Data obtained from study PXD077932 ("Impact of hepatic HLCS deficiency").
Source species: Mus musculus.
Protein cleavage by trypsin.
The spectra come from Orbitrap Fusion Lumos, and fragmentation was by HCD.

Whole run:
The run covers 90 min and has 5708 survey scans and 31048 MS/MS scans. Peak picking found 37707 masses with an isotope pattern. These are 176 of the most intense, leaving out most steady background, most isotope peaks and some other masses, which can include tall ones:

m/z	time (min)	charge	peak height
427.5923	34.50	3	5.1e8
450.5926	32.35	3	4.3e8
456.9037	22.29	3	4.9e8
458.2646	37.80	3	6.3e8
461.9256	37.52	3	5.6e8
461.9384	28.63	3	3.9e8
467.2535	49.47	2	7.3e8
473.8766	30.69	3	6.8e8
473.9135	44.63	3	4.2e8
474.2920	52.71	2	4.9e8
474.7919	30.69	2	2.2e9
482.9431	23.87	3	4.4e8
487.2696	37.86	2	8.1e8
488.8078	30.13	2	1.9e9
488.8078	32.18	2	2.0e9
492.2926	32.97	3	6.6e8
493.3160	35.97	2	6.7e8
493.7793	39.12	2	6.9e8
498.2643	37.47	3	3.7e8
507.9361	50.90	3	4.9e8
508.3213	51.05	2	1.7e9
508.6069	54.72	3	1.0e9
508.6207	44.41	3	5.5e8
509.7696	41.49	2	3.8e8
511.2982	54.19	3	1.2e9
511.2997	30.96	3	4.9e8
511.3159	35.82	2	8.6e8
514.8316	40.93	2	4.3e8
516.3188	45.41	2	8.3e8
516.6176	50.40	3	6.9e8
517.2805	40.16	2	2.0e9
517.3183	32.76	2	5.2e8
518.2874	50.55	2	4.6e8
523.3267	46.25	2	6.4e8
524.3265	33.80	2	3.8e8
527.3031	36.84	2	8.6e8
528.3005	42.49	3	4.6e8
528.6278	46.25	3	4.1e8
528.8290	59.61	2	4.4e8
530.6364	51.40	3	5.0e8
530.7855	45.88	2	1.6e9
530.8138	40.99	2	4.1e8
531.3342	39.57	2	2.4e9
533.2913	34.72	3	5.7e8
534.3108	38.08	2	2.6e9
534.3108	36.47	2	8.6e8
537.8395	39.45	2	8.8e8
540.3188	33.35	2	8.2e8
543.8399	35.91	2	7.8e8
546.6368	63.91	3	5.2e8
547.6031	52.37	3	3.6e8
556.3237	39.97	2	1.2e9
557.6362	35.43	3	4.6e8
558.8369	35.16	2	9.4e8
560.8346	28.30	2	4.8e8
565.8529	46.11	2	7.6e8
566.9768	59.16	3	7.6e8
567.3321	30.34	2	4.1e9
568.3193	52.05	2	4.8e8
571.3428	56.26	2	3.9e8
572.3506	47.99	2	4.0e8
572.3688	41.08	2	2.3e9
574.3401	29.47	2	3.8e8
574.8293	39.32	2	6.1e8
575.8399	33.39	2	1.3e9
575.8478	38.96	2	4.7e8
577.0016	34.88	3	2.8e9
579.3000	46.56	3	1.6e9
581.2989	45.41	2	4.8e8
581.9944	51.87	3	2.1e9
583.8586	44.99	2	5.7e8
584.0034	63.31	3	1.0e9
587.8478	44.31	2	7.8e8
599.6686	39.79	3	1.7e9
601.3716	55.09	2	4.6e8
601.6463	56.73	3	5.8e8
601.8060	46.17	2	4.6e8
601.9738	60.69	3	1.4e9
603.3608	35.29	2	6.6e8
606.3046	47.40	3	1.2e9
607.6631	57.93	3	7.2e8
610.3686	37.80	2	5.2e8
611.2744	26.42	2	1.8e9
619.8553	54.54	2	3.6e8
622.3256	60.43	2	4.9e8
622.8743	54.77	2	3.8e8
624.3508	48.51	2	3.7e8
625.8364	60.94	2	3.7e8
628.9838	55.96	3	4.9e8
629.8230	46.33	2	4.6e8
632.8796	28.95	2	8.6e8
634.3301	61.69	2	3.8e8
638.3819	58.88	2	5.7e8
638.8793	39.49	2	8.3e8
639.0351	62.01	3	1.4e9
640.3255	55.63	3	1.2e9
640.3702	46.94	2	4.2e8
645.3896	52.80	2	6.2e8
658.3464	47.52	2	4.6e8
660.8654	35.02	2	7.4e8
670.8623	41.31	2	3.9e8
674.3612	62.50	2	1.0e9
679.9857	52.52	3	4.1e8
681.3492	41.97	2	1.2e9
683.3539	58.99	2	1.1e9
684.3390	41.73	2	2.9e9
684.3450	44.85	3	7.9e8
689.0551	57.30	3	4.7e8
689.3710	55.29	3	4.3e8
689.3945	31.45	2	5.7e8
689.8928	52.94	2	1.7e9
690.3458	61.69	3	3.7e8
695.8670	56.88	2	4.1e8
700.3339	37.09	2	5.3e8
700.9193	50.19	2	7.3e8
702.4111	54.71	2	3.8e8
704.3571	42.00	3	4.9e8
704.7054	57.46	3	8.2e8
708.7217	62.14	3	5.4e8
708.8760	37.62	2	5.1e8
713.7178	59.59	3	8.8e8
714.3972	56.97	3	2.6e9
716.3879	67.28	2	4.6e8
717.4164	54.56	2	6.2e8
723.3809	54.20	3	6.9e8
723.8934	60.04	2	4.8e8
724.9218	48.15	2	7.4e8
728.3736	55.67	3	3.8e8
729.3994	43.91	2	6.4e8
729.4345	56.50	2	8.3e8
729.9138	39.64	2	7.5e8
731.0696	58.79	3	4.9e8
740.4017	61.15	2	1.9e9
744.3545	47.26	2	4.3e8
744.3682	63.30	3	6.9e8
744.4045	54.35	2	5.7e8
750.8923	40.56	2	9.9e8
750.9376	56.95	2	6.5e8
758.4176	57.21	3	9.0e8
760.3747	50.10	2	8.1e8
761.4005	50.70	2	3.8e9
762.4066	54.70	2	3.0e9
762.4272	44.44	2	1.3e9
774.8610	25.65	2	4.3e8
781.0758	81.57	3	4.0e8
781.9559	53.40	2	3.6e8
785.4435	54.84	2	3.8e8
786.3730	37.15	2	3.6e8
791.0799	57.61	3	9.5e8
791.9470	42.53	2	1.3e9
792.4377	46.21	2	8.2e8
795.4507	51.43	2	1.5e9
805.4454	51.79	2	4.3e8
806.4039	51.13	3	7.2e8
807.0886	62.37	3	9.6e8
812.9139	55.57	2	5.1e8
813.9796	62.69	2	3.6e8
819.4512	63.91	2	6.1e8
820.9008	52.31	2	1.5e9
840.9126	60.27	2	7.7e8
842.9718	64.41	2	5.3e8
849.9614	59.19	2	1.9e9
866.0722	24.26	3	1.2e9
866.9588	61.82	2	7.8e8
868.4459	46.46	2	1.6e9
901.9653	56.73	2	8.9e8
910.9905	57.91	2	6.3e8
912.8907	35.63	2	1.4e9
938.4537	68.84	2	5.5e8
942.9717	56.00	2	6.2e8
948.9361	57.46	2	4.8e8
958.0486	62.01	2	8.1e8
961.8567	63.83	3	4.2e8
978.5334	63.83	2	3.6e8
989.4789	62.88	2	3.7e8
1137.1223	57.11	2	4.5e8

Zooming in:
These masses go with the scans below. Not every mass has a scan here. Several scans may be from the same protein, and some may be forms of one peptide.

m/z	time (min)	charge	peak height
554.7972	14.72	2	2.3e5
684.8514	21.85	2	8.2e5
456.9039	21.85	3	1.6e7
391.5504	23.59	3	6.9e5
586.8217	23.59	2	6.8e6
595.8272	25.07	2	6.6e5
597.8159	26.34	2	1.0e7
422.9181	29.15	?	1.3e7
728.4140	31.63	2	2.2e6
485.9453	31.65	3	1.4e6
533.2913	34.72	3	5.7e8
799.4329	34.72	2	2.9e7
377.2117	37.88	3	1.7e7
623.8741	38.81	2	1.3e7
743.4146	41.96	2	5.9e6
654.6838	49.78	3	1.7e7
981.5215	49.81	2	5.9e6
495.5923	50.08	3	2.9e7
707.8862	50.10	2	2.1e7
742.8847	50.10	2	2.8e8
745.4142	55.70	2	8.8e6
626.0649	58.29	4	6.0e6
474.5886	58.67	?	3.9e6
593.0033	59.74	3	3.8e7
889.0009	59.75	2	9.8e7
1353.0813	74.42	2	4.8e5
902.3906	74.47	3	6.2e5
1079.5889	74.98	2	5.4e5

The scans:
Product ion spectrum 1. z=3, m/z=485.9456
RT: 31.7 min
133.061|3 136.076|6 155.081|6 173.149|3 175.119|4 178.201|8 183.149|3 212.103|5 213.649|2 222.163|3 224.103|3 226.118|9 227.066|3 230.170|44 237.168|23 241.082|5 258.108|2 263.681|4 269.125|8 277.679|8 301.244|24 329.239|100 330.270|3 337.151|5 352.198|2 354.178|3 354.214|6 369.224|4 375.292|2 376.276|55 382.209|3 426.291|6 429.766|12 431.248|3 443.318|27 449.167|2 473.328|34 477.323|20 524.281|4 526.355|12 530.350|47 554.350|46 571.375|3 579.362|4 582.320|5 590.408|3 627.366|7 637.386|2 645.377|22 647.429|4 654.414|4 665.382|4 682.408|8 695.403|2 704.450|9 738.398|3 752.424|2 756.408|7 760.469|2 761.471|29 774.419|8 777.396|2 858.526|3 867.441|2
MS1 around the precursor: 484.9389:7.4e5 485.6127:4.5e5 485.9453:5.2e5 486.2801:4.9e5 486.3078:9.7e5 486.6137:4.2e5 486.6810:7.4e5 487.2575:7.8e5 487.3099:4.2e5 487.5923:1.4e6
Annotated peaks: 376.276 y1 | 473.328 y2 | 237.168 y2²⁺ | 530.350 y3 | 645.377 y4 | 774.419 y5 | 329.239 b1 | 426.291 b2 | 554.350 b3 | 682.408 b4 | 627.366 y4-H2O | 756.408 y5-H2O | 665.382 b4-NH3 | 301.244 a1 | 526.355 a3 | 654.414 a4 | 155.081 internal-GP | 226.118 internal-PQ | 258.108 internal-QE | 354.178 internal-PQQ | 230.170 intact tag
Candidate: [TMT6plex]-VPQQEDGPK[TMT6plex]
Posterior probability: 99%
Next best: none found

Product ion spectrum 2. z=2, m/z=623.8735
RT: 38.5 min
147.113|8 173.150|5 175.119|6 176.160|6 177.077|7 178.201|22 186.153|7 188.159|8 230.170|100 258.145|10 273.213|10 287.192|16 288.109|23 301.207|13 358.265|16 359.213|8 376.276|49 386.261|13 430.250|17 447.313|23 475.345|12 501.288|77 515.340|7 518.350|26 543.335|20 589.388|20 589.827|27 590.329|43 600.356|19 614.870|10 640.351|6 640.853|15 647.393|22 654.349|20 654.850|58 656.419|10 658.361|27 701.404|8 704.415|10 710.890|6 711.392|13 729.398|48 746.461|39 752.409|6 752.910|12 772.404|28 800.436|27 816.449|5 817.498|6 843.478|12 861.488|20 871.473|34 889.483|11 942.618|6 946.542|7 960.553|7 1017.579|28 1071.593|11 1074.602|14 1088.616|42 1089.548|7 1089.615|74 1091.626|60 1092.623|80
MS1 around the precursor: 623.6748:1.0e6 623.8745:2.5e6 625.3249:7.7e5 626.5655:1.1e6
Annotated peaks: 376.276 y1 | 447.313 y2 | 518.350 y3 | 647.393 y4 | 746.461 y5 | 861.488 y6 | 960.553 y7 | 287.192 b1 | 386.261 b2 | 501.288 b3 | 600.356 b4 | 729.398 b5 | 800.436 b6 | 871.473 b7 | 843.478 y6-H2O | 711.392 b5-H2O | 358.265 a2 | 701.404 a5 | 614.870 parent-H2O²⁺ | 230.170 intact tag
Candidate: [TMT6plex]-GVDVEAAK[TMT6plex]
Posterior probability: 99%
Next best: none found
Probable second peptide in the scan: [TMT6plex]-AEIDNVK[TMT6plex] (2+), giving 430.250 b2 | 475.345 y2 | 543.335 b3 | 589.388 y3 | 658.361 b4 | 704.415 y4 | 772.404 b5 | 817.498 y5 | 946.542 y6

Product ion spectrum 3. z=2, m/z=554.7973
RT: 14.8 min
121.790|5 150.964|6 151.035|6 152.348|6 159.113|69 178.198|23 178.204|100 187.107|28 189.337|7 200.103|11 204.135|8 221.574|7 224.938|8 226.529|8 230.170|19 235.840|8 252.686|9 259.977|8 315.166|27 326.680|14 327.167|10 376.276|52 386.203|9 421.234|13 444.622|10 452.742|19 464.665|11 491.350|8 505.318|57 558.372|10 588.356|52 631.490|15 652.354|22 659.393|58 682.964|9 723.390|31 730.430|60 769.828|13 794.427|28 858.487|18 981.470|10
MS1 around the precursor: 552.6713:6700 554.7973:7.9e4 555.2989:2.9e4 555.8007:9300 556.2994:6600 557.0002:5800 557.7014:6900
Annotated peaks: 376.276 y1 | 505.318 y2 | 652.354 y3 | 723.390 y4 | 794.427 y5 | 187.107 b2 | 315.166 b3 | 386.203 b4 | 588.356 y3-CH4SO | 659.393 y4-CH4SO | 730.430 y5-CH4SO | 858.487 y6-CH4SO | 452.742 y6-H2O²⁺ | 159.113 a2 | 230.170 intact tag
Candidate: SVQAAM[Oxidation]EK[TMT6plex]
Posterior probability: 99%
Next best: none found

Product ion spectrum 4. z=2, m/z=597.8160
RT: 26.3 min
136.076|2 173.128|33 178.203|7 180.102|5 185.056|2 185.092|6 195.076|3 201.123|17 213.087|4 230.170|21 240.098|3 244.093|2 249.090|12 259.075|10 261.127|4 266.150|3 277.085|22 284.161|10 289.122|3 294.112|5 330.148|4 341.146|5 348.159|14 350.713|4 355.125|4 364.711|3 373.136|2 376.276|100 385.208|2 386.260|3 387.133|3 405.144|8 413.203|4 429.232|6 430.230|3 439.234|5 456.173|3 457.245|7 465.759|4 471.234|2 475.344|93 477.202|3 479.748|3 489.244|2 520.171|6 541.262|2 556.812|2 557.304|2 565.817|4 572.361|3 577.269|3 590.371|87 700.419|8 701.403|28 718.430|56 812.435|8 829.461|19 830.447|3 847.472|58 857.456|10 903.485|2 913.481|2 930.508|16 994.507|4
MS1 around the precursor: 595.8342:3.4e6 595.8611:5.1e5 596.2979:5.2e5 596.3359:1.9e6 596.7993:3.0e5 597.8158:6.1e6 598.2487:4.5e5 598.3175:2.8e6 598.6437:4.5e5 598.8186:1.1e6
Annotated peaks: 376.276 y1 | 475.344 y2 | 590.371 y3 | 718.430 y4 | 847.472 y5 | 994.507 y6 | 201.123 b2 | 348.159 b3 | 477.202 b4 | 572.361 y3-H2O | 700.419 y4-H2O | 701.403 y4-NH3 | 350.713 y4-H2O²⁺ | 829.461 y5-H2O | 830.447 y5-NH3 | 930.508 y6-CH4SO | 489.244 y6-NH3²⁺ | 284.161 b3-CH4SO | 330.148 b3-H2O | 413.203 b4-CH4SO | 541.262 b5-CH4SO | 173.128 a2 | 565.817 parent-CH4SO²⁺ | 244.093 internal-QD | 249.090 internal-M[Oxidation]E-CO | 259.075 internal-M[Oxidation]E-H2O | 261.127 internal-LM[Oxidation] | 277.085 internal-M[Oxidation]E | 355.125 internal-EQD-H2O | 373.136 internal-EQD | 387.133 internal-M[Oxidation]EQ-H2O | 405.144 internal-M[Oxidation]EQ | 520.171 internal-M[Oxidation]EQD | 230.170 intact tag
Candidate: SLM[Oxidation]EQDVK[TMT6plex]
Posterior probability: 99%
Next best: none found

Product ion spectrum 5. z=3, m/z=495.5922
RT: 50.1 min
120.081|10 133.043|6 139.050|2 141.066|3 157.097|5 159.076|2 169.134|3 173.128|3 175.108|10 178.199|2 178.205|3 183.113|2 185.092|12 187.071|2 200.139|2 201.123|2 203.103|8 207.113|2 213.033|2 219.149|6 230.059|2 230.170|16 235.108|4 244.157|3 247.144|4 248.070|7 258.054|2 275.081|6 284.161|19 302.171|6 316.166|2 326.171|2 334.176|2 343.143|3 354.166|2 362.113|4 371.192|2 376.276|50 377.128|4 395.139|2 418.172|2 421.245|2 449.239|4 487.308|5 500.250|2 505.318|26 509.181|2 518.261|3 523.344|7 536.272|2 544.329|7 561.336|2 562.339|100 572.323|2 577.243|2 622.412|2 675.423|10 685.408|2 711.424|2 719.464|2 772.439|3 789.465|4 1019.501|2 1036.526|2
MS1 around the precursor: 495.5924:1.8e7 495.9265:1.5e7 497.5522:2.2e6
Annotated peaks: 376.276 y1 | 505.318 y2 | 562.339 y3 | 675.423 y4 | 789.465 y5 | 1036.526 y7 | 203.103 b2 | 302.171 b3 | 449.239 b4 | 536.272 b5 | 487.308 y2-H2O | 244.157 y2-H2O²⁺ | 544.329 y3-H2O | 772.439 y5-NH3 | 1019.501 y7-NH3 | 185.092 b2-H2O | 284.161 b3-H2O | 518.261 b5-H2O | 175.108 a2 | 421.245 a4 | 159.076 internal-GE-CO | 173.128 internal-TV-CO | 183.113 internal-TV-H2O | 187.071 internal-GE | 201.123 internal-TV | 207.113 internal-FS-CO | 219.149 internal-VF-CO | 230.059 internal-SC[Carbamidomethyl]-H2O | 235.108 internal-FS | 247.144 internal-VF | 248.070 internal-SC[Carbamidomethyl] | 275.081 internal-C[Carbamidomethyl]N | 316.166 internal-VFS-H2O | 334.176 internal-VFS | 362.113 internal-SC[Carbamidomethyl]N | 377.128 internal-FSC[Carbamidomethyl]-H2O | 395.139 internal-FSC[Carbamidomethyl] | 509.181 internal-FSC[Carbamidomethyl]N | 120.081 immonium F | 133.043 immonium C(cam) | 230.170 intact tag
Candidate: TTVFSC[Carbamidomethyl]NLGEK[TMT6plex]
Posterior probability: 99%
Next best: none found

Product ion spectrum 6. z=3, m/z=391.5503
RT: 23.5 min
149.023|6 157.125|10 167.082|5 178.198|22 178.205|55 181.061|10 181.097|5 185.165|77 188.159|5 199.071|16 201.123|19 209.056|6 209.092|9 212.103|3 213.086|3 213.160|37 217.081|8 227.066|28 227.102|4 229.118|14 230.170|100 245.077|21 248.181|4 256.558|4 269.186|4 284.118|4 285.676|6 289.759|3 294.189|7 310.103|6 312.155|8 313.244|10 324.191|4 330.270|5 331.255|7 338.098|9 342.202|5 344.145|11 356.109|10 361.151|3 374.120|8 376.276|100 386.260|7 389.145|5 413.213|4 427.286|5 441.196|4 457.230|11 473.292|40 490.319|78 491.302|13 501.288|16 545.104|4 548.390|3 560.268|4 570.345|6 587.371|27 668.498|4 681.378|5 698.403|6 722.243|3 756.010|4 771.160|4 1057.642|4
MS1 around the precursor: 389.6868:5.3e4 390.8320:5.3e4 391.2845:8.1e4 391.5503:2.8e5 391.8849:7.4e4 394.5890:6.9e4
Annotated peaks: 376.276 y1 | 490.319 y2 | 587.371 y3 | 294.189 y3²⁺ | 213.160 b2 | 342.202 b3 | 457.230 b4 | 473.292 y2-NH3 | 570.345 y3-NH3 | 285.676 y3-NH3²⁺ | 698.403 y4-H2O | 324.191 b3-H2O | 185.165 a2 | 201.123 internal-VE-CO | 209.092 internal-EP-H2O | 212.103 internal-PN | 217.081 internal-ED-CO | 227.066 internal-ED-H2O | 227.102 internal-EP | 229.118 internal-VE | 245.077 internal-ED | 344.145 internal-VED | 356.109 internal-EDE-H2O | 374.120 internal-EDE | 230.170 intact tag
Candidate: IVEDEPNK[TMT6plex]
Posterior probability: 99%
Next best: none found

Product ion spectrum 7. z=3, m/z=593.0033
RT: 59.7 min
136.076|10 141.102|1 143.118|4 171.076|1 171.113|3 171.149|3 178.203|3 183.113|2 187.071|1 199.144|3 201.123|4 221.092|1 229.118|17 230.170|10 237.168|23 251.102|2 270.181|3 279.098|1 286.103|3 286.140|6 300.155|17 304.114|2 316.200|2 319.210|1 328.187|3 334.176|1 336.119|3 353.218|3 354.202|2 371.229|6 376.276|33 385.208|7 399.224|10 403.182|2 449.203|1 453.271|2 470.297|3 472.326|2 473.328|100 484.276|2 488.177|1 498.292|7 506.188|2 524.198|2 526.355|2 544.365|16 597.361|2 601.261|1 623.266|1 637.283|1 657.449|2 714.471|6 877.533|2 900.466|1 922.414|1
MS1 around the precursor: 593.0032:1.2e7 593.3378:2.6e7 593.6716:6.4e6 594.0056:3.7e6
Annotated peaks: 376.276 y1 | 473.328 y2 | 237.168 y2²⁺ | 544.365 y3 | 657.449 y4 | 714.471 y5 | 877.533 y6 | 229.118 b2 | 300.155 b3 | 399.224 b4 | 498.292 b5 | 597.361 b6 | 900.466 b9 | 526.355 y3-H2O | 201.123 a2 | 371.229 a4 | 470.297 a5 | 143.118 internal-AV-CO | 171.113 internal-AV | 171.149 internal-VV-CO | 187.071 internal-DA | 199.144 internal-VV | 221.092 internal-YG | 251.102 internal-DY-CO | 270.181 internal-AVV | 279.098 internal-DY | 286.103 internal-STD-H2O | 286.140 internal-DAV | 304.114 internal-STD | 334.176 internal-YGL | 336.119 internal-DYG | 385.208 internal-DAVV | 403.182 internal-VSTD | 449.203 internal-DYGL | 136.076 immonium Y | 230.170 intact tag
Candidate: LDAVVVSTDYGLAPK[TMT6plex]
Posterior probability: 99%
Next best: none found

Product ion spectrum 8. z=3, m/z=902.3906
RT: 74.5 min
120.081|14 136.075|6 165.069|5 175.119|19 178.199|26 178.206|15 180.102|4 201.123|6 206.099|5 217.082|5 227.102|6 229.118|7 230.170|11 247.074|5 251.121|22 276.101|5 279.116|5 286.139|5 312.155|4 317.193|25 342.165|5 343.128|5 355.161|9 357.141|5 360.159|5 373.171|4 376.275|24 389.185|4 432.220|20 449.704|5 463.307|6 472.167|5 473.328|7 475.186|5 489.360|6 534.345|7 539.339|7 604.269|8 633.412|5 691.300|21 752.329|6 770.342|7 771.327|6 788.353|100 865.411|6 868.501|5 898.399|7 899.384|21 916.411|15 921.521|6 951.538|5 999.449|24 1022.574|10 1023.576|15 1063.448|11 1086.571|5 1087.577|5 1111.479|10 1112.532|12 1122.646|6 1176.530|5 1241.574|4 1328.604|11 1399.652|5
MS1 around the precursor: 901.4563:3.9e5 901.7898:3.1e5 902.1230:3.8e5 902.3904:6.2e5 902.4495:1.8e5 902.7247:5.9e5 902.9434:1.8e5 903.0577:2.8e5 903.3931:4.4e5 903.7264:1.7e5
Annotated peaks: 175.119 y1 | 317.193 y3 | 432.220 y4 | 604.269 y6 | 691.300 y7 | 788.353 y8 | 916.411 y9 | 1063.448 y10 | 1176.530 y11 | 279.116 b2 | 752.329 b7 | 865.411 b8 | 1111.479 b10 | 770.342 y8-H2O | 771.327 y8-NH3 | 898.399 y9-H2O | 899.384 y9-NH3 | 449.704 y9-H2O²⁺ | 999.449 y10-CH4SO | 1112.532 y11-CH4SO | 1241.574 y12-CH4SO | 1328.604 y13-CH4SO | 1399.652 y14-CH4SO | 251.121 a2 | 201.123 internal-ID-CO | 217.082 internal-SE | 229.118 internal-ID | 247.074 internal-MD | 276.101 internal-M[Oxidation]Q | 286.139 internal-GID | 357.141 internal-PSGD | 360.159 internal-DLM | 373.171 internal-SGID | 389.185 internal-LM[Oxidation]Q | 472.167 internal-PSGDD | 475.186 internal-DLMD | 120.081 immonium F
Candidate: MFTSGIDLMDMASELM[Oxidation]QPSGDDAAR
Posterior probability: 99%
Next best: none found

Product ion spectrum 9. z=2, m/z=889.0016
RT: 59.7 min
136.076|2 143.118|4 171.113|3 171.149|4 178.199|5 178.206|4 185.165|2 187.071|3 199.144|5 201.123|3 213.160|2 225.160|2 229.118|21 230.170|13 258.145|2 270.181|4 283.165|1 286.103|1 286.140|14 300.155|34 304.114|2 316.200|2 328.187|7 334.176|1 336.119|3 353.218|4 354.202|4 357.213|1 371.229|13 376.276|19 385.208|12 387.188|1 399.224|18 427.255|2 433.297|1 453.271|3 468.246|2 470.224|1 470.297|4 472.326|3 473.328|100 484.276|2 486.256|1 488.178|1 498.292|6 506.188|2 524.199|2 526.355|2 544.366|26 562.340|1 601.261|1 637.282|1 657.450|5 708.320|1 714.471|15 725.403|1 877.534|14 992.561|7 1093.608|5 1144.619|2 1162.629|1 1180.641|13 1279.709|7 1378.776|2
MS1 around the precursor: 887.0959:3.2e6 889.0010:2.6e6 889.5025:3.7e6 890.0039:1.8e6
The same neutral mass as scan 7, at another charge and at about the same time. Recurring here: scan 7's b4, b5, y1, y2, y3, y4, y5 and y6.
Annotated peaks: 376.276 y1 | 473.328 y2 | 544.366 y3 | 657.450 y4 | 714.471 y5 | 877.534 y6 | 992.561 y7 | 1093.608 y8 | 1180.641 y9 | 1279.709 y10 | 1378.776 y11 | 229.118 b2 | 300.155 b3 | 399.224 b4 | 498.292 b5 | 526.355 y3-H2O | 1162.629 y9-H2O | 201.123 a2 | 371.229 a4 | 470.297 a5 | 143.118 internal-AV-CO | 171.113 internal-AV | 171.149 internal-VV-CO | 187.071 internal-DA | 199.144 internal-VV | 270.181 internal-AVV | 286.103 internal-STD-H2O | 286.140 internal-DAV | 304.114 internal-STD | 334.176 internal-YGL | 336.119 internal-DYG | 385.208 internal-DAVV | 136.076 immonium Y | 230.170 intact tag
Candidate: LDAVVVSTDYGLAPK[TMT6plex]
Posterior probability: 99%
Next best: none found

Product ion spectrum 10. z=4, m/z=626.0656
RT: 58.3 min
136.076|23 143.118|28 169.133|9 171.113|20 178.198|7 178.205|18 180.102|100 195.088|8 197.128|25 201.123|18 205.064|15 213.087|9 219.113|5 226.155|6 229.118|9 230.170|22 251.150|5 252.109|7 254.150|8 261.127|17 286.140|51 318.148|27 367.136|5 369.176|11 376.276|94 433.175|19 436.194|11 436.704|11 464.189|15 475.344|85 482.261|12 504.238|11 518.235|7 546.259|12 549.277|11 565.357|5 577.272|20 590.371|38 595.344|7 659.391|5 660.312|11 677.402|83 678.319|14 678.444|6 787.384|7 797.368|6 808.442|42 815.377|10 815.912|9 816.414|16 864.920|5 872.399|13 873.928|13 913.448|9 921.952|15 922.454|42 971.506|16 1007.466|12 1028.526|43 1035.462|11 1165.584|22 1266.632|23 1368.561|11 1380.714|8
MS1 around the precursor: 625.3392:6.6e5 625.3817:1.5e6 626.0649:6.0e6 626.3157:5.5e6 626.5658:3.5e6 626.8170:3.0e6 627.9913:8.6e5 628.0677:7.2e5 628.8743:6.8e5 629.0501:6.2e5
Annotated peaks: 376.276 y1 | 475.344 y2 | 590.371 y3 | 677.402 y4 | 808.442 y5 | 971.506 y6 | 1028.526 y7 | 1165.584 y8 | 1266.632 y9 | 815.912 y13²⁺ | 921.952 y15²⁺ | 261.127 b2 | 318.148 b3 | 546.259 b5 | 659.391 y4-H2O | 864.920 y14-NH3²⁺ | 913.448 y15-NH3²⁺ | 197.128 b2-CH4SO | 254.150 b3-CH4SO | 482.261 b5-CH4SO | 595.344 b6-CH4SO | 143.118 internal-GL-CO | 171.113 internal-GL | 195.088 internal-GH | 201.123 internal-LD-CO | 205.064 internal-M[Oxidation]G | 213.087 internal-PD | 229.118 internal-LD | 251.150 internal-HL | 252.109 internal-GGH | 286.140 internal-GLD | 367.136 internal-DGGH | 433.175 internal-M[Oxidation]GLD | 464.189 internal-PDGGH | 577.272 internal-PDGGHL | 136.076 immonium Y | 230.170 intact tag | 816.414 y13²⁺ 13C
Candidate: IM[Oxidation]GLDLPDGGHLTHGYMSDVK[TMT6plex]
Posterior probability: 99%
Next best: none found

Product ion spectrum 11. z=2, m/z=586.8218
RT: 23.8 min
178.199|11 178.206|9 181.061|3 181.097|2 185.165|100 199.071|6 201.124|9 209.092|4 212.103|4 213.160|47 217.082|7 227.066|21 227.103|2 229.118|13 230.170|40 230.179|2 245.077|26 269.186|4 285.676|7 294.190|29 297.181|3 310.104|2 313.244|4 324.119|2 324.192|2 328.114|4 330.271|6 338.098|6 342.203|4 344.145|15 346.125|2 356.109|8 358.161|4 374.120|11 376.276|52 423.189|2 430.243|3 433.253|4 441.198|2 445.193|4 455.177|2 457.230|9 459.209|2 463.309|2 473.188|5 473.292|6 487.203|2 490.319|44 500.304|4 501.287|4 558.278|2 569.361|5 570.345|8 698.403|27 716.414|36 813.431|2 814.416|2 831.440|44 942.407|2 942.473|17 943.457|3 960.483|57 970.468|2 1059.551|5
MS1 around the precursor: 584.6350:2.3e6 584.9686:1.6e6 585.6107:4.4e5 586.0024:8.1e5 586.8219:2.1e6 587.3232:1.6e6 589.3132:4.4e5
Same neutral mass as scan 6, at another charge and at about the same time. Recurring here: that scan's b2, b3, b4, y1 and y2.
Annotated peaks: 376.276 y1 | 490.319 y2 | 716.414 y4 | 831.440 y5 | 960.483 y6 | 1059.551 y7 | 213.160 b2 | 342.203 b3 | 457.230 b4 | 473.292 y2-NH3 | 569.361 y3-H2O | 570.345 y3-NH3 | 698.403 y4-H2O | 813.431 y5-H2O | 814.416 y5-NH3 | 942.473 y6-H2O | 943.457 y6-NH3 | 324.192 b3-H2O | 185.165 a2 | 201.124 internal-VE-CO | 209.092 internal-EP-H2O | 212.103 internal-PN | 217.082 internal-ED-CO | 227.066 internal-ED-H2O | 227.103 internal-EP | 229.118 internal-VE | 245.077 internal-ED | 344.145 internal-VED | 356.109 internal-EDE-H2O | 374.120 internal-EDE | 473.188 internal-VEDE | 230.170 intact tag
Candidate: IVEDEPNK[TMT6plex]
Posterior probability: 99%
Next best: none found

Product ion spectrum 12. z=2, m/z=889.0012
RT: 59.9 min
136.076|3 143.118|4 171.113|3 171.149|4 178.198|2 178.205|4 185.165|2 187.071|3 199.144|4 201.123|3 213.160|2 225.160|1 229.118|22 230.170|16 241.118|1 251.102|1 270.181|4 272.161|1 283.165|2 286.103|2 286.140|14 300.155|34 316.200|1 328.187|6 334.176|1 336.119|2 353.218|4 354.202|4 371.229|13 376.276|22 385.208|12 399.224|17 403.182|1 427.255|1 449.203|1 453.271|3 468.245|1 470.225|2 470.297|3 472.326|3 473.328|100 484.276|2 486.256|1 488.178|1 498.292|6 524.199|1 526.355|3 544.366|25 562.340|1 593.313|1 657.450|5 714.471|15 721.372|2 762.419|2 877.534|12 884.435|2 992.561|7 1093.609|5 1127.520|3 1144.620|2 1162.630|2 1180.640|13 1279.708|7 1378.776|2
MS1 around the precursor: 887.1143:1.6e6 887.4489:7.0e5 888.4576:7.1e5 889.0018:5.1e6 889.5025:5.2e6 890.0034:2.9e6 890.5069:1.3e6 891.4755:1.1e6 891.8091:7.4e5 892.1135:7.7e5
The same neutral mass as scan 7, at another charge and at about the same time. Shared peaks include that scan's b4, b5, y1, y2, y3, y4, y5 and y6.
Annotated peaks: 376.276 y1 | 473.328 y2 | 544.366 y3 | 657.450 y4 | 714.471 y5 | 877.534 y6 | 992.561 y7 | 1093.609 y8 | 1180.640 y9 | 1279.708 y10 | 1378.776 y11 | 229.118 b2 | 300.155 b3 | 399.224 b4 | 498.292 b5 | 526.355 y3-H2O | 1162.630 y9-H2O | 201.123 a2 | 272.161 a3 | 371.229 a4 | 470.297 a5 | 143.118 internal-AV-CO | 171.113 internal-AV | 171.149 internal-VV-CO | 187.071 internal-DA | 199.144 internal-VV | 270.181 internal-AVV | 286.140 internal-DAV | 334.176 internal-YGL | 336.119 internal-DYG | 385.208 internal-DAVV | 403.182 internal-VSTD | 449.203 internal-DYGL | 136.076 immonium Y | 230.170 intact tag
Candidate: LDAVVVSTDYGLAPK[TMT6plex]
Posterior probability: 99%
Next best: none found

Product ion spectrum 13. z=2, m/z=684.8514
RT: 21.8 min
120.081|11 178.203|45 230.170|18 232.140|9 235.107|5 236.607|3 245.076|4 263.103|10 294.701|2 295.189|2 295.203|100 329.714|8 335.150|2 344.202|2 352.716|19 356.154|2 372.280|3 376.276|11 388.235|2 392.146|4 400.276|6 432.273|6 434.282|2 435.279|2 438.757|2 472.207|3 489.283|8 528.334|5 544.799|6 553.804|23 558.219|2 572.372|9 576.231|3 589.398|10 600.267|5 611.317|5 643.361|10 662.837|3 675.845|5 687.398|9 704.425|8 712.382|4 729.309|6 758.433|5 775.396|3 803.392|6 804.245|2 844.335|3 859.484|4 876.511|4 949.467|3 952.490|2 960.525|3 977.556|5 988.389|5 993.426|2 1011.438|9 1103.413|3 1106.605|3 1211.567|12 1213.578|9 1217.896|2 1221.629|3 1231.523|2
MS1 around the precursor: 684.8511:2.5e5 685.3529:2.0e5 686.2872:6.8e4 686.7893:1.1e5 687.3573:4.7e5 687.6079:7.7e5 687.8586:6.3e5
Annotated peaks: 376.276 y1 | 589.398 y3 | 704.425 y4 | 388.235 y5²⁺ | 876.511 y6 | 438.757 y6²⁺ | 977.556 y7 | 489.283 y7²⁺ | 1106.605 y8 | 553.804 y8²⁺ | 1221.629 y9 | 611.317 y9²⁺ | 263.103 b2 | 392.146 b3 | 993.426 b9 | 572.372 y3-NH3 | 687.398 y4-NH3 | 758.433 y5-NH3 | 859.484 y6-NH3 | 960.525 y7-NH3 | 544.799 y8-H2O²⁺ | 576.231 b5-H2O | 235.107 a2 | 675.845 parent-H2O²⁺ | 120.081 immonium F | 230.170 intact tag
Candidate: FDETTADGRK[TMT6plex]
Posterior probability: 99%
Next best: none found

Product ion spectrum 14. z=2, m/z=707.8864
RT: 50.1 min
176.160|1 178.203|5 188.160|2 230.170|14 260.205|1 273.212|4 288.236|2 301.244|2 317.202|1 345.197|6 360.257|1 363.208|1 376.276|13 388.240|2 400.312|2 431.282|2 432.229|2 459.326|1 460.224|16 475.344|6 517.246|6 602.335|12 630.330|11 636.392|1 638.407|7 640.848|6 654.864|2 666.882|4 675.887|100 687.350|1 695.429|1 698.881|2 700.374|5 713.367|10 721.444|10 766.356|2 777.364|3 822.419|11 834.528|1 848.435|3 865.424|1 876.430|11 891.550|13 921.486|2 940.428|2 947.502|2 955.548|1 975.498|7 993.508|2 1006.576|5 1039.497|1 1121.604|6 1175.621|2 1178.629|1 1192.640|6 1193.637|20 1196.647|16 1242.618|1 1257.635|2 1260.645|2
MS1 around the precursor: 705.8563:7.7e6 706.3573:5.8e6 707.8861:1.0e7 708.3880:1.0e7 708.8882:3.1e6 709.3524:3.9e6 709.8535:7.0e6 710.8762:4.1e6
Annotated peaks: 376.276 y1 | 475.344 y2 | 638.407 y3 | 955.548 y6 | 345.197 b1 | 460.224 b2 | 517.246 b3 | 630.330 b4 | 777.364 b5 | 940.428 b6 | 1039.497 b7 | 721.444 y4-CH4SO | 834.528 y5-CH4SO | 891.550 y6-CH4SO | 1006.576 y7-CH4SO | 713.367 b5-CH4SO | 876.430 b6-CH4SO | 975.498 b7-CH4SO | 317.202 a1 | 432.229 a2 | 602.335 a4 | 675.887 parent-CH4SO²⁺ | 698.881 parent-H2O²⁺ | 230.170 intact tag
Candidate: [TMT6plex]-DDGLM[Oxidation]YVK[TMT6plex]
Posterior probability: 99%
Next best: none found

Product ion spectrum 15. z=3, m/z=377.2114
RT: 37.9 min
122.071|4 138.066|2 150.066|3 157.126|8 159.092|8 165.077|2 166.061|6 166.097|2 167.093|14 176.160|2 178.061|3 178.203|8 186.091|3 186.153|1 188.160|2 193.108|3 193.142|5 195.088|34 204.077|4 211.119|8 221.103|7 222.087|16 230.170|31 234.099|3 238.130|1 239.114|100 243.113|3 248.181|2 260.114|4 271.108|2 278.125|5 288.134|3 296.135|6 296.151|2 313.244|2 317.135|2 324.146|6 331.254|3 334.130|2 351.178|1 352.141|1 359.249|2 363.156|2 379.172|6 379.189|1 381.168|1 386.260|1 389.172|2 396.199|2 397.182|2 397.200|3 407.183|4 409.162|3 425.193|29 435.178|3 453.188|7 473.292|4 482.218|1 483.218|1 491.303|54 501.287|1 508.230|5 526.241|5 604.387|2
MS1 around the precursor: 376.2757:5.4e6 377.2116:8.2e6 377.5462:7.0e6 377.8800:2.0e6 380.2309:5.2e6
Annotated peaks: 491.303 y2 | 604.387 y3 | 239.114 b2 | 425.193 b3 | 526.241 b4 | 359.249 y1-NH3 | 473.292 y2-H2O | 221.103 b2-H2O | 407.183 b3-H2O | 508.230 b4-H2O | 211.119 a2 | 397.200 a3 | 288.134 internal-WT | 296.151 internal-HW-CO | 324.146 internal-HW | 159.092 immonium W | 230.170 intact tag
Candidate: THWTLDK[TMT6plex]
Posterior probability: 90%
Next best: none found

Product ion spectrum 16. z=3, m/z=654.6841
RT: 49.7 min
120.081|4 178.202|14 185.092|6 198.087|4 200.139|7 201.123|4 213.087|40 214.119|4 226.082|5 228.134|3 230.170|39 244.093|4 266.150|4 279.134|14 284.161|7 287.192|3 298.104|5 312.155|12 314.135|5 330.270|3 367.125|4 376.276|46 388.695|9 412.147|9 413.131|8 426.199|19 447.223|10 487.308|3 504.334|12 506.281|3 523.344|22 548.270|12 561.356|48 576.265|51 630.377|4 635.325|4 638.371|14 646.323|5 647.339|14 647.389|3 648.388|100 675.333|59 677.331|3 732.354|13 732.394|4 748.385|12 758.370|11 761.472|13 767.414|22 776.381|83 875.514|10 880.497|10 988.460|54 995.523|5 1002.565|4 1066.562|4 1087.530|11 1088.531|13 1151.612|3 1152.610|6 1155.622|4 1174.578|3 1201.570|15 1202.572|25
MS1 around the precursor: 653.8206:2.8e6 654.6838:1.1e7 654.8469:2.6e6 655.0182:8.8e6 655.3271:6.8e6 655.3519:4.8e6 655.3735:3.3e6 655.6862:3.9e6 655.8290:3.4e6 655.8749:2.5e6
Annotated peaks: 376.276 y1 | 504.334 y2 | 561.356 y3 | 648.388 y4 | 761.472 y5 | 875.514 y6 | 287.192 b1 | 447.223 b2 | 576.265 b3 | 675.333 b4 | 776.381 b5 | 988.460 b7 | 1087.530 b8 | 1201.570 b9 | 487.308 y2-NH3 | 630.377 y4-H2O | 758.370 b5-H2O | 548.270 a3 | 647.339 a4 | 748.385 a5 | 185.092 internal-PD-CO | 200.139 internal-NI-CO | 201.123 internal-VT | 213.087 internal-PD | 214.119 internal-VN | 228.134 internal-NI | 312.155 internal-PDV | 314.135 internal-TPD | 426.199 internal-PDVN | 230.170 intact tag | 1088.531 b8 13C
Candidate: [TMT6plex]-GC[Carbamidomethyl]EVTPDVNISGQK[TMT6plex]
Posterior probability: 99%
Next best: none found

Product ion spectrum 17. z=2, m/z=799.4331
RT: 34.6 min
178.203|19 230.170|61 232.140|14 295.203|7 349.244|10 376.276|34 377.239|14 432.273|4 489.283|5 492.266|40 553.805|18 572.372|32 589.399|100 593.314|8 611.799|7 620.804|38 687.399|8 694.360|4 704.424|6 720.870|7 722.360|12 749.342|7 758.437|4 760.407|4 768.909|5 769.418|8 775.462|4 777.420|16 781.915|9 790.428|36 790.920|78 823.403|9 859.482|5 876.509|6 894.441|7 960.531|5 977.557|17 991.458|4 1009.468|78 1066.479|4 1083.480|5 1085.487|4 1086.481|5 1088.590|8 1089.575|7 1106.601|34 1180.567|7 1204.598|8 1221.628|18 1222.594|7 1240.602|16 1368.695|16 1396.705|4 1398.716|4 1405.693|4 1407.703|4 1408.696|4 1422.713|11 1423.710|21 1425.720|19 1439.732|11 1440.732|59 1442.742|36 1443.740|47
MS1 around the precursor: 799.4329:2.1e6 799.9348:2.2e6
Relative to scan 13, this peptide measures about 229.16 Da heavier. Shared peaks include scan 13's y3, y4, y6, y7, y7²⁺, y8, y8²⁺ and y9. Moved by the same mass: that scan's b2 to 492.266, b9 to 1222.594.
Annotated peaks: 376.276 y1 | 589.399 y3 | 704.424 y4 | 775.462 y5 | 876.509 y6 | 977.557 y7 | 489.283 y7²⁺ | 1106.601 y8 | 553.805 y8²⁺ | 1221.628 y9 | 377.239 b1 | 492.266 b2 | 722.360 b4 | 823.403 b5 | 894.441 b6 | 1009.468 b7 | 1222.594 b9 | 611.799 b9²⁺ | 572.372 y3-NH3 | 687.399 y4-NH3 | 758.437 y5-NH3 | 859.482 y6-NH3 | 960.531 y7-NH3 | 1088.590 y8-H2O | 1089.575 y8-NH3 | 991.458 b7-H2O | 349.244 a1 | 593.314 a3 | 694.360 a4 | 790.428 parent-H2O²⁺ | 790.920 parent-NH3²⁺ | 230.170 intact tag
Candidate: [TMT6plex]-FDETTADGRK[TMT6plex]
Posterior probability: 99%
Next best: none found

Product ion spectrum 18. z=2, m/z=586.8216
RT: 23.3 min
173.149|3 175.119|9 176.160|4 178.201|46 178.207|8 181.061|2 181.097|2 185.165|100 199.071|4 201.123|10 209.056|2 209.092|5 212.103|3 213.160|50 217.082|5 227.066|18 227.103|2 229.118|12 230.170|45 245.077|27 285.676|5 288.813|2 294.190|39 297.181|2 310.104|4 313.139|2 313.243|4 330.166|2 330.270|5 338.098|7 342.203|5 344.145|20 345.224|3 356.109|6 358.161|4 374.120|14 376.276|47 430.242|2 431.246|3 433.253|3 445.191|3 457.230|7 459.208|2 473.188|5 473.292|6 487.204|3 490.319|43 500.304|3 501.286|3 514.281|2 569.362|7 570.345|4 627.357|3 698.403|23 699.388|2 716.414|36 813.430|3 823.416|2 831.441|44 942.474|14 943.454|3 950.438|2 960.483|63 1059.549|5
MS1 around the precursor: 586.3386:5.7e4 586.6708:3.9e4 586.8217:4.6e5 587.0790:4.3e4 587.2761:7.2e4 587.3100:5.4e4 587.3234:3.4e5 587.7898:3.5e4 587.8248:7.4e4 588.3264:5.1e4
Same precursor as scan 11 and at about the same time. The peaks in common include that scan's b3, b4, y1, y2, y4, y5, y6 and y7.
Annotated peaks: 376.276 y1 | 490.319 y2 | 716.414 y4 | 831.441 y5 | 960.483 y6 | 1059.549 y7 | 213.160 b2 | 342.203 b3 | 457.230 b4 | 473.292 y2-NH3 | 569.362 y3-H2O | 570.345 y3-NH3 | 698.403 y4-H2O | 699.388 y4-NH3 | 813.430 y5-H2O | 942.474 y6-H2O | 943.454 y6-NH3 | 185.165 a2 | 201.123 internal-VE-CO | 209.092 internal-EP-H2O | 212.103 internal-PN | 217.082 internal-ED-CO | 227.066 internal-ED-H2O | 227.103 internal-EP | 229.118 internal-VE | 245.077 internal-ED | 344.145 internal-VED | 356.109 internal-EDE-H2O | 374.120 internal-EDE | 473.188 internal-VEDE | 230.170 intact tag
Candidate: IVEDEPNK[TMT6plex]
Posterior probability: 99%
Next best: none found

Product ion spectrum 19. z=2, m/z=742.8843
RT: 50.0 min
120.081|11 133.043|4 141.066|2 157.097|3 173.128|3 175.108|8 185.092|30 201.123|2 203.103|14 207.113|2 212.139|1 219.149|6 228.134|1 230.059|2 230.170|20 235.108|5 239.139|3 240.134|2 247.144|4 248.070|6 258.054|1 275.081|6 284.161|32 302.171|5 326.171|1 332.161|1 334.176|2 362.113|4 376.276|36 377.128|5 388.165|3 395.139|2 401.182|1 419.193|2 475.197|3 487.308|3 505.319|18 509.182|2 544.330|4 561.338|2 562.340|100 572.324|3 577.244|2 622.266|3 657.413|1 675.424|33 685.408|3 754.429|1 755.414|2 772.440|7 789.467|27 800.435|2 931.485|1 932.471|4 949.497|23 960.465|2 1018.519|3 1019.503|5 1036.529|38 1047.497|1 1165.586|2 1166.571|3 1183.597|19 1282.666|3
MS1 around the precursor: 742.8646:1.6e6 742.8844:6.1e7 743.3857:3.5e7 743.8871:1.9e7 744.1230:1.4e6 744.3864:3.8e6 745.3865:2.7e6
The same neutral mass as scan 5, at another charge and at about the same time. The peaks in common include scan 5's b2, b3, y1, y2, y3, y4, y5 and y7.
Annotated peaks: 376.276 y1 | 505.319 y2 | 562.340 y3 | 675.424 y4 | 789.467 y5 | 949.497 y6 | 1036.529 y7 | 1183.597 y8 | 1282.666 y9 | 203.103 b2 | 302.171 b3 | 487.308 y2-H2O | 544.330 y3-H2O | 657.413 y4-H2O | 772.440 y5-NH3 | 931.485 y6-H2O | 932.471 y6-NH3 | 1018.519 y7-H2O | 1019.503 y7-NH3 | 1165.586 y8-H2O | 1166.571 y8-NH3 | 185.092 b2-H2O | 284.161 b3-H2O | 175.108 a2 | 173.128 internal-TV-CO | 201.123 internal-TV | 207.113 internal-FS-CO | 219.149 internal-VF-CO | 228.134 internal-NL | 230.059 internal-SC[Carbamidomethyl]-H2O | 235.108 internal-FS | 247.144 internal-VF | 248.070 internal-SC[Carbamidomethyl] | 275.081 internal-C[Carbamidomethyl]N | 334.176 internal-VFS | 362.113 internal-SC[Carbamidomethyl]N | 377.128 internal-FSC[Carbamidomethyl]-H2O | 388.165 internal-C[Carbamidomethyl]NL | 395.139 internal-FSC[Carbamidomethyl] | 475.197 internal-SC[Carbamidomethyl]NL | 509.182 internal-FSC[Carbamidomethyl]N | 120.081 immonium F | 133.043 immonium C(cam) | 230.170 intact tag
Candidate: TTVFSC[Carbamidomethyl]NLGEK[TMT6plex]
Posterior probability: 99%
Next best: none found

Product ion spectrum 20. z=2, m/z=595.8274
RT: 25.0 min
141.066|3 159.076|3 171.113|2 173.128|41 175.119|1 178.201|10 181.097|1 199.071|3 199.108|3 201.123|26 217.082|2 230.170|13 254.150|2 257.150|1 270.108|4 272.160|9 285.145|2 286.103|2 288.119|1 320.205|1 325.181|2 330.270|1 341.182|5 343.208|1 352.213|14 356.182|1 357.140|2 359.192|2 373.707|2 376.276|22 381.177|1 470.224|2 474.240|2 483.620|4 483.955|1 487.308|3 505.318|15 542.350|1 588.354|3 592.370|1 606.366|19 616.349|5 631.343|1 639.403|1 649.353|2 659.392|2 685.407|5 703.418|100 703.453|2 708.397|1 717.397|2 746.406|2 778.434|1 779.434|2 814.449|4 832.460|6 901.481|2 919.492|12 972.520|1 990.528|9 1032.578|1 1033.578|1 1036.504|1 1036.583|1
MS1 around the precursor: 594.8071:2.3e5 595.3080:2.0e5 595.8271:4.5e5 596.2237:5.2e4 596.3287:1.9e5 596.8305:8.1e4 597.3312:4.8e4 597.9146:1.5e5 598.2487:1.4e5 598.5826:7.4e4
Annotated peaks: 376.276 y1 | 505.318 y2 | 606.366 y3 | 703.418 y4 | 352.213 y4²⁺ | 832.460 y5 | 919.492 y6 | 990.528 y7 | 201.123 b2 | 272.160 b3 | 359.192 b4 | 487.308 y2-H2O | 588.354 y3-H2O | 685.407 y4-H2O | 343.208 y4-H2O²⁺ | 814.449 y5-H2O | 901.481 y6-H2O | 972.520 y7-H2O | 254.150 b3-H2O | 341.182 b4-H2O | 470.224 b5-H2O | 173.128 a2 | 141.066 internal-AS-H2O | 159.076 internal-AS | 171.113 internal-PT-CO | 181.097 internal-PT-H2O | 199.071 internal-SE-H2O | 199.108 internal-PT | 217.082 internal-SE | 270.108 internal-ASE-H2O | 288.119 internal-ASE | 230.170 intact tag
Candidate: SIASEPTEK[TMT6plex]
Posterior probability: 99%
Next best: none found

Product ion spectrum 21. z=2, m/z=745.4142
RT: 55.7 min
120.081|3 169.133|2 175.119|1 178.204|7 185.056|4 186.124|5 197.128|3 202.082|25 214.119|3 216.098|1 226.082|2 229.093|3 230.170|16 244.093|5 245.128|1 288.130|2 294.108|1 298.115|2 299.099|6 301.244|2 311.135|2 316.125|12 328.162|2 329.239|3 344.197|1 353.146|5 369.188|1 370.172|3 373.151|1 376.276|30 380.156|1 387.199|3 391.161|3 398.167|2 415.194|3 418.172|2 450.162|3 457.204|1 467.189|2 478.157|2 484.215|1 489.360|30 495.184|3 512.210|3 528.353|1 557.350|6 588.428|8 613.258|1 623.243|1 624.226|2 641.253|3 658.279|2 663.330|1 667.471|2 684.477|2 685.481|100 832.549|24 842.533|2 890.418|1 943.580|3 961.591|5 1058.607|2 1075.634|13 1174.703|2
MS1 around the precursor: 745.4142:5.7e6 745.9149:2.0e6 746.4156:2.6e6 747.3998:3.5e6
Annotated peaks: 376.276 y1 | 489.360 y2 | 588.428 y3 | 685.481 y4 | 832.549 y5 | 961.591 y6 | 1075.634 y7 | 1174.703 y8 | 202.082 b2 | 316.125 b3 | 415.194 b4 | 658.279 b6 | 667.471 y4-H2O | 943.580 y6-H2O | 1058.607 y7-NH3 | 185.056 b2-NH3 | 298.115 b3-H2O | 299.099 b3-NH3 | 398.167 b4-NH3 | 512.210 b5-NH3 | 641.253 b6-NH3 | 288.130 a3 | 387.199 a4 | 169.133 internal-PV-CO | 186.124 internal-NV-CO | 197.128 internal-PV | 214.119 internal-NV | 216.098 internal-NE-CO | 226.082 internal-NE-H2O | 229.093 internal-NN | 244.093 internal-NE | 245.128 internal-FP | 328.162 internal-NNV | 344.197 internal-FPV | 373.151 internal-NEF-H2O | 391.161 internal-NEF | 457.204 internal-NVNE | 120.081 immonium F | 230.170 intact tag
Candidate: SNNVNEFPVLK[TMT6plex]
Posterior probability: 99%
Next best: none found

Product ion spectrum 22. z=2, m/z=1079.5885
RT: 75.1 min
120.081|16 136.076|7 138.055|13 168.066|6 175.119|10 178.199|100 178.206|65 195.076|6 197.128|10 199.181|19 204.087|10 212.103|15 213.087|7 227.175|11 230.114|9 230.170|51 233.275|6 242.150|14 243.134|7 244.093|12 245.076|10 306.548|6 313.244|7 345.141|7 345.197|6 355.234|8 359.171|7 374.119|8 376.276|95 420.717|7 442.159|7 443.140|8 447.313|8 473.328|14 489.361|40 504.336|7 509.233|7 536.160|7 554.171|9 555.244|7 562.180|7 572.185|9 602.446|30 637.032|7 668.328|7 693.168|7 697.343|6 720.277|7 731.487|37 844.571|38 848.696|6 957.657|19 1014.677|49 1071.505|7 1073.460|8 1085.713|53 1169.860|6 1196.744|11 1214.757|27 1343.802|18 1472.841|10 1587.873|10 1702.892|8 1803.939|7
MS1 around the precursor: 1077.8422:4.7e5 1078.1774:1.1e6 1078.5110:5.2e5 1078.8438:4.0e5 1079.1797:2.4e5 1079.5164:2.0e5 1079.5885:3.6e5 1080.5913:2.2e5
Annotated peaks: 376.276 y1 | 489.361 y2 | 602.446 y3 | 731.487 y4 | 844.571 y5 | 957.657 y6 | 1014.677 y7 | 1085.713 y8 | 1214.757 y9 | 1343.802 y10 | 1472.841 y11 | 1587.873 y12 | 1702.892 y13 | 1803.939 y14 | 227.175 b2 | 355.234 b3 | 1073.460 b9 | 1196.744 y9-H2O | 668.328 b6-H2O | 199.181 a2 | 212.103 internal-QT-H2O | 230.114 internal-QT | 242.150 internal-LQ | 243.134 internal-LE | 245.076 internal-DE | 345.141 internal-QTD | 374.119 internal-DEE | 230.170 intact tag
Candidate: LLQTDDEEEAGLLELLK[TMT6plex]
Posterior probability: 99%
Next best: none found

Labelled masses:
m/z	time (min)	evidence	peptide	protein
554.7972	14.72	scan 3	SVQAAM[Oxidation]EK[TMT6plex]	Ech1
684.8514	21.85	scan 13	FDETTADGRK[TMT6plex]	Fabp5
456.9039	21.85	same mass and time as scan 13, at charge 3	FDETTADGRK[TMT6plex]	Fabp5
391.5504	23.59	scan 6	IVEDEPNK[TMT6plex]	Cse1l
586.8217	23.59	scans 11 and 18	IVEDEPNK[TMT6plex]	Cse1l
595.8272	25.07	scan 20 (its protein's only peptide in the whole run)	SIASEPTEK[TMT6plex]	Itga1 (rests on one peptide)
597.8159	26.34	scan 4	SLM[Oxidation]EQDVK[TMT6plex]	Fermt2
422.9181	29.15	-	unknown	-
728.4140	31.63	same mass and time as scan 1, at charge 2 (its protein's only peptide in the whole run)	[TMT6plex]-VPQQEDGPK[TMT6plex]	Gtf2f1 (rests on one peptide)
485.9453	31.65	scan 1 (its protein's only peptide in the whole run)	[TMT6plex]-VPQQEDGPK[TMT6plex]	Gtf2f1 (rests on one peptide)
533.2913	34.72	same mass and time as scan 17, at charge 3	[TMT6plex]-FDETTADGRK[TMT6plex]	Fabp5
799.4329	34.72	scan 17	[TMT6plex]-FDETTADGRK[TMT6plex]	Fabp5
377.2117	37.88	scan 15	THWTLDK[TMT6plex]	Fermt2 (or a close relative)
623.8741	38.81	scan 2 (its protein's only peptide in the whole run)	[TMT6plex]-GVDVEAAK[TMT6plex]	Ppp1r12c (rests on one peptide)
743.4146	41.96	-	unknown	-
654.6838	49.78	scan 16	[TMT6plex]-GC[Carbamidomethyl]EVTPDVNISGQK[TMT6plex]	Fermt2
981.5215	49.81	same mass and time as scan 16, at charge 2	[TMT6plex]-GC[Carbamidomethyl]EVTPDVNISGQK[TMT6plex]	Fermt2
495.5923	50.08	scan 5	TTVFSC[Carbamidomethyl]NLGEK[TMT6plex]	Fabp5
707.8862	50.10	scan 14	[TMT6plex]-DDGLM[Oxidation]YVK[TMT6plex]	Aadac
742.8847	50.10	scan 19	TTVFSC[Carbamidomethyl]NLGEK[TMT6plex]	Fabp5
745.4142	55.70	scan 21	SNNVNEFPVLK[TMT6plex]	Cse1l
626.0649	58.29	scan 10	IM[Oxidation]GLDLPDGGHLTHGYMSDVK[TMT6plex]	Shmt2
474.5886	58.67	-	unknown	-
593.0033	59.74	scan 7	LDAVVVSTDYGLAPK[TMT6plex]	Aadac
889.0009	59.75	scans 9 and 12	LDAVVVSTDYGLAPK[TMT6plex]	Aadac
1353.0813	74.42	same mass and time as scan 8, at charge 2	MFTSGIDLMDMASELM[Oxidation]QPSGDDAAR	Ech1
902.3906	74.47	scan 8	MFTSGIDLMDMASELM[Oxidation]QPSGDDAAR	Ech1
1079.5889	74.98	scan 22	LLQTDDEEEAGLLELLK[TMT6plex]	Cse1l

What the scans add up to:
- Scans 3 and 8: 2 peptides of Delta(3,5)-Delta(2,4)-dienoyl-CoA isomerase, mitochondrial (Ech1, O35459). These scans cover residues 112-136 and 309-316 of its 327 residues.
- Scans 4, 15 and 16: 3 peptides of Fermitin family homolog 2 (Fermt2, Q8CIB5). These scans cover residues 75-81, 258-265 and 425-438 of its 680 residues. 1 of the peptides could also come from a close relative.
- Scans 5, 13, 17 and 19: 2 peptides of Fatty acid-binding protein 5 (Fabp5, Q05816). These scans cover residues 62-82 of its 135 residues.
- Scans 6, 11, 18, 21 and 22: 3 peptides of Exportin-2 (Cse1l, Q9ERK4). These scans cover residues 76-83, 252-268 and 471-481 of its 971 residues.
- Scans 7, 9, 12 and 14: 2 peptides of Arylacetamide deacetylase (Aadac, Q99PG0). These scans cover residues 135-149 and 346-353 of its 398 residues.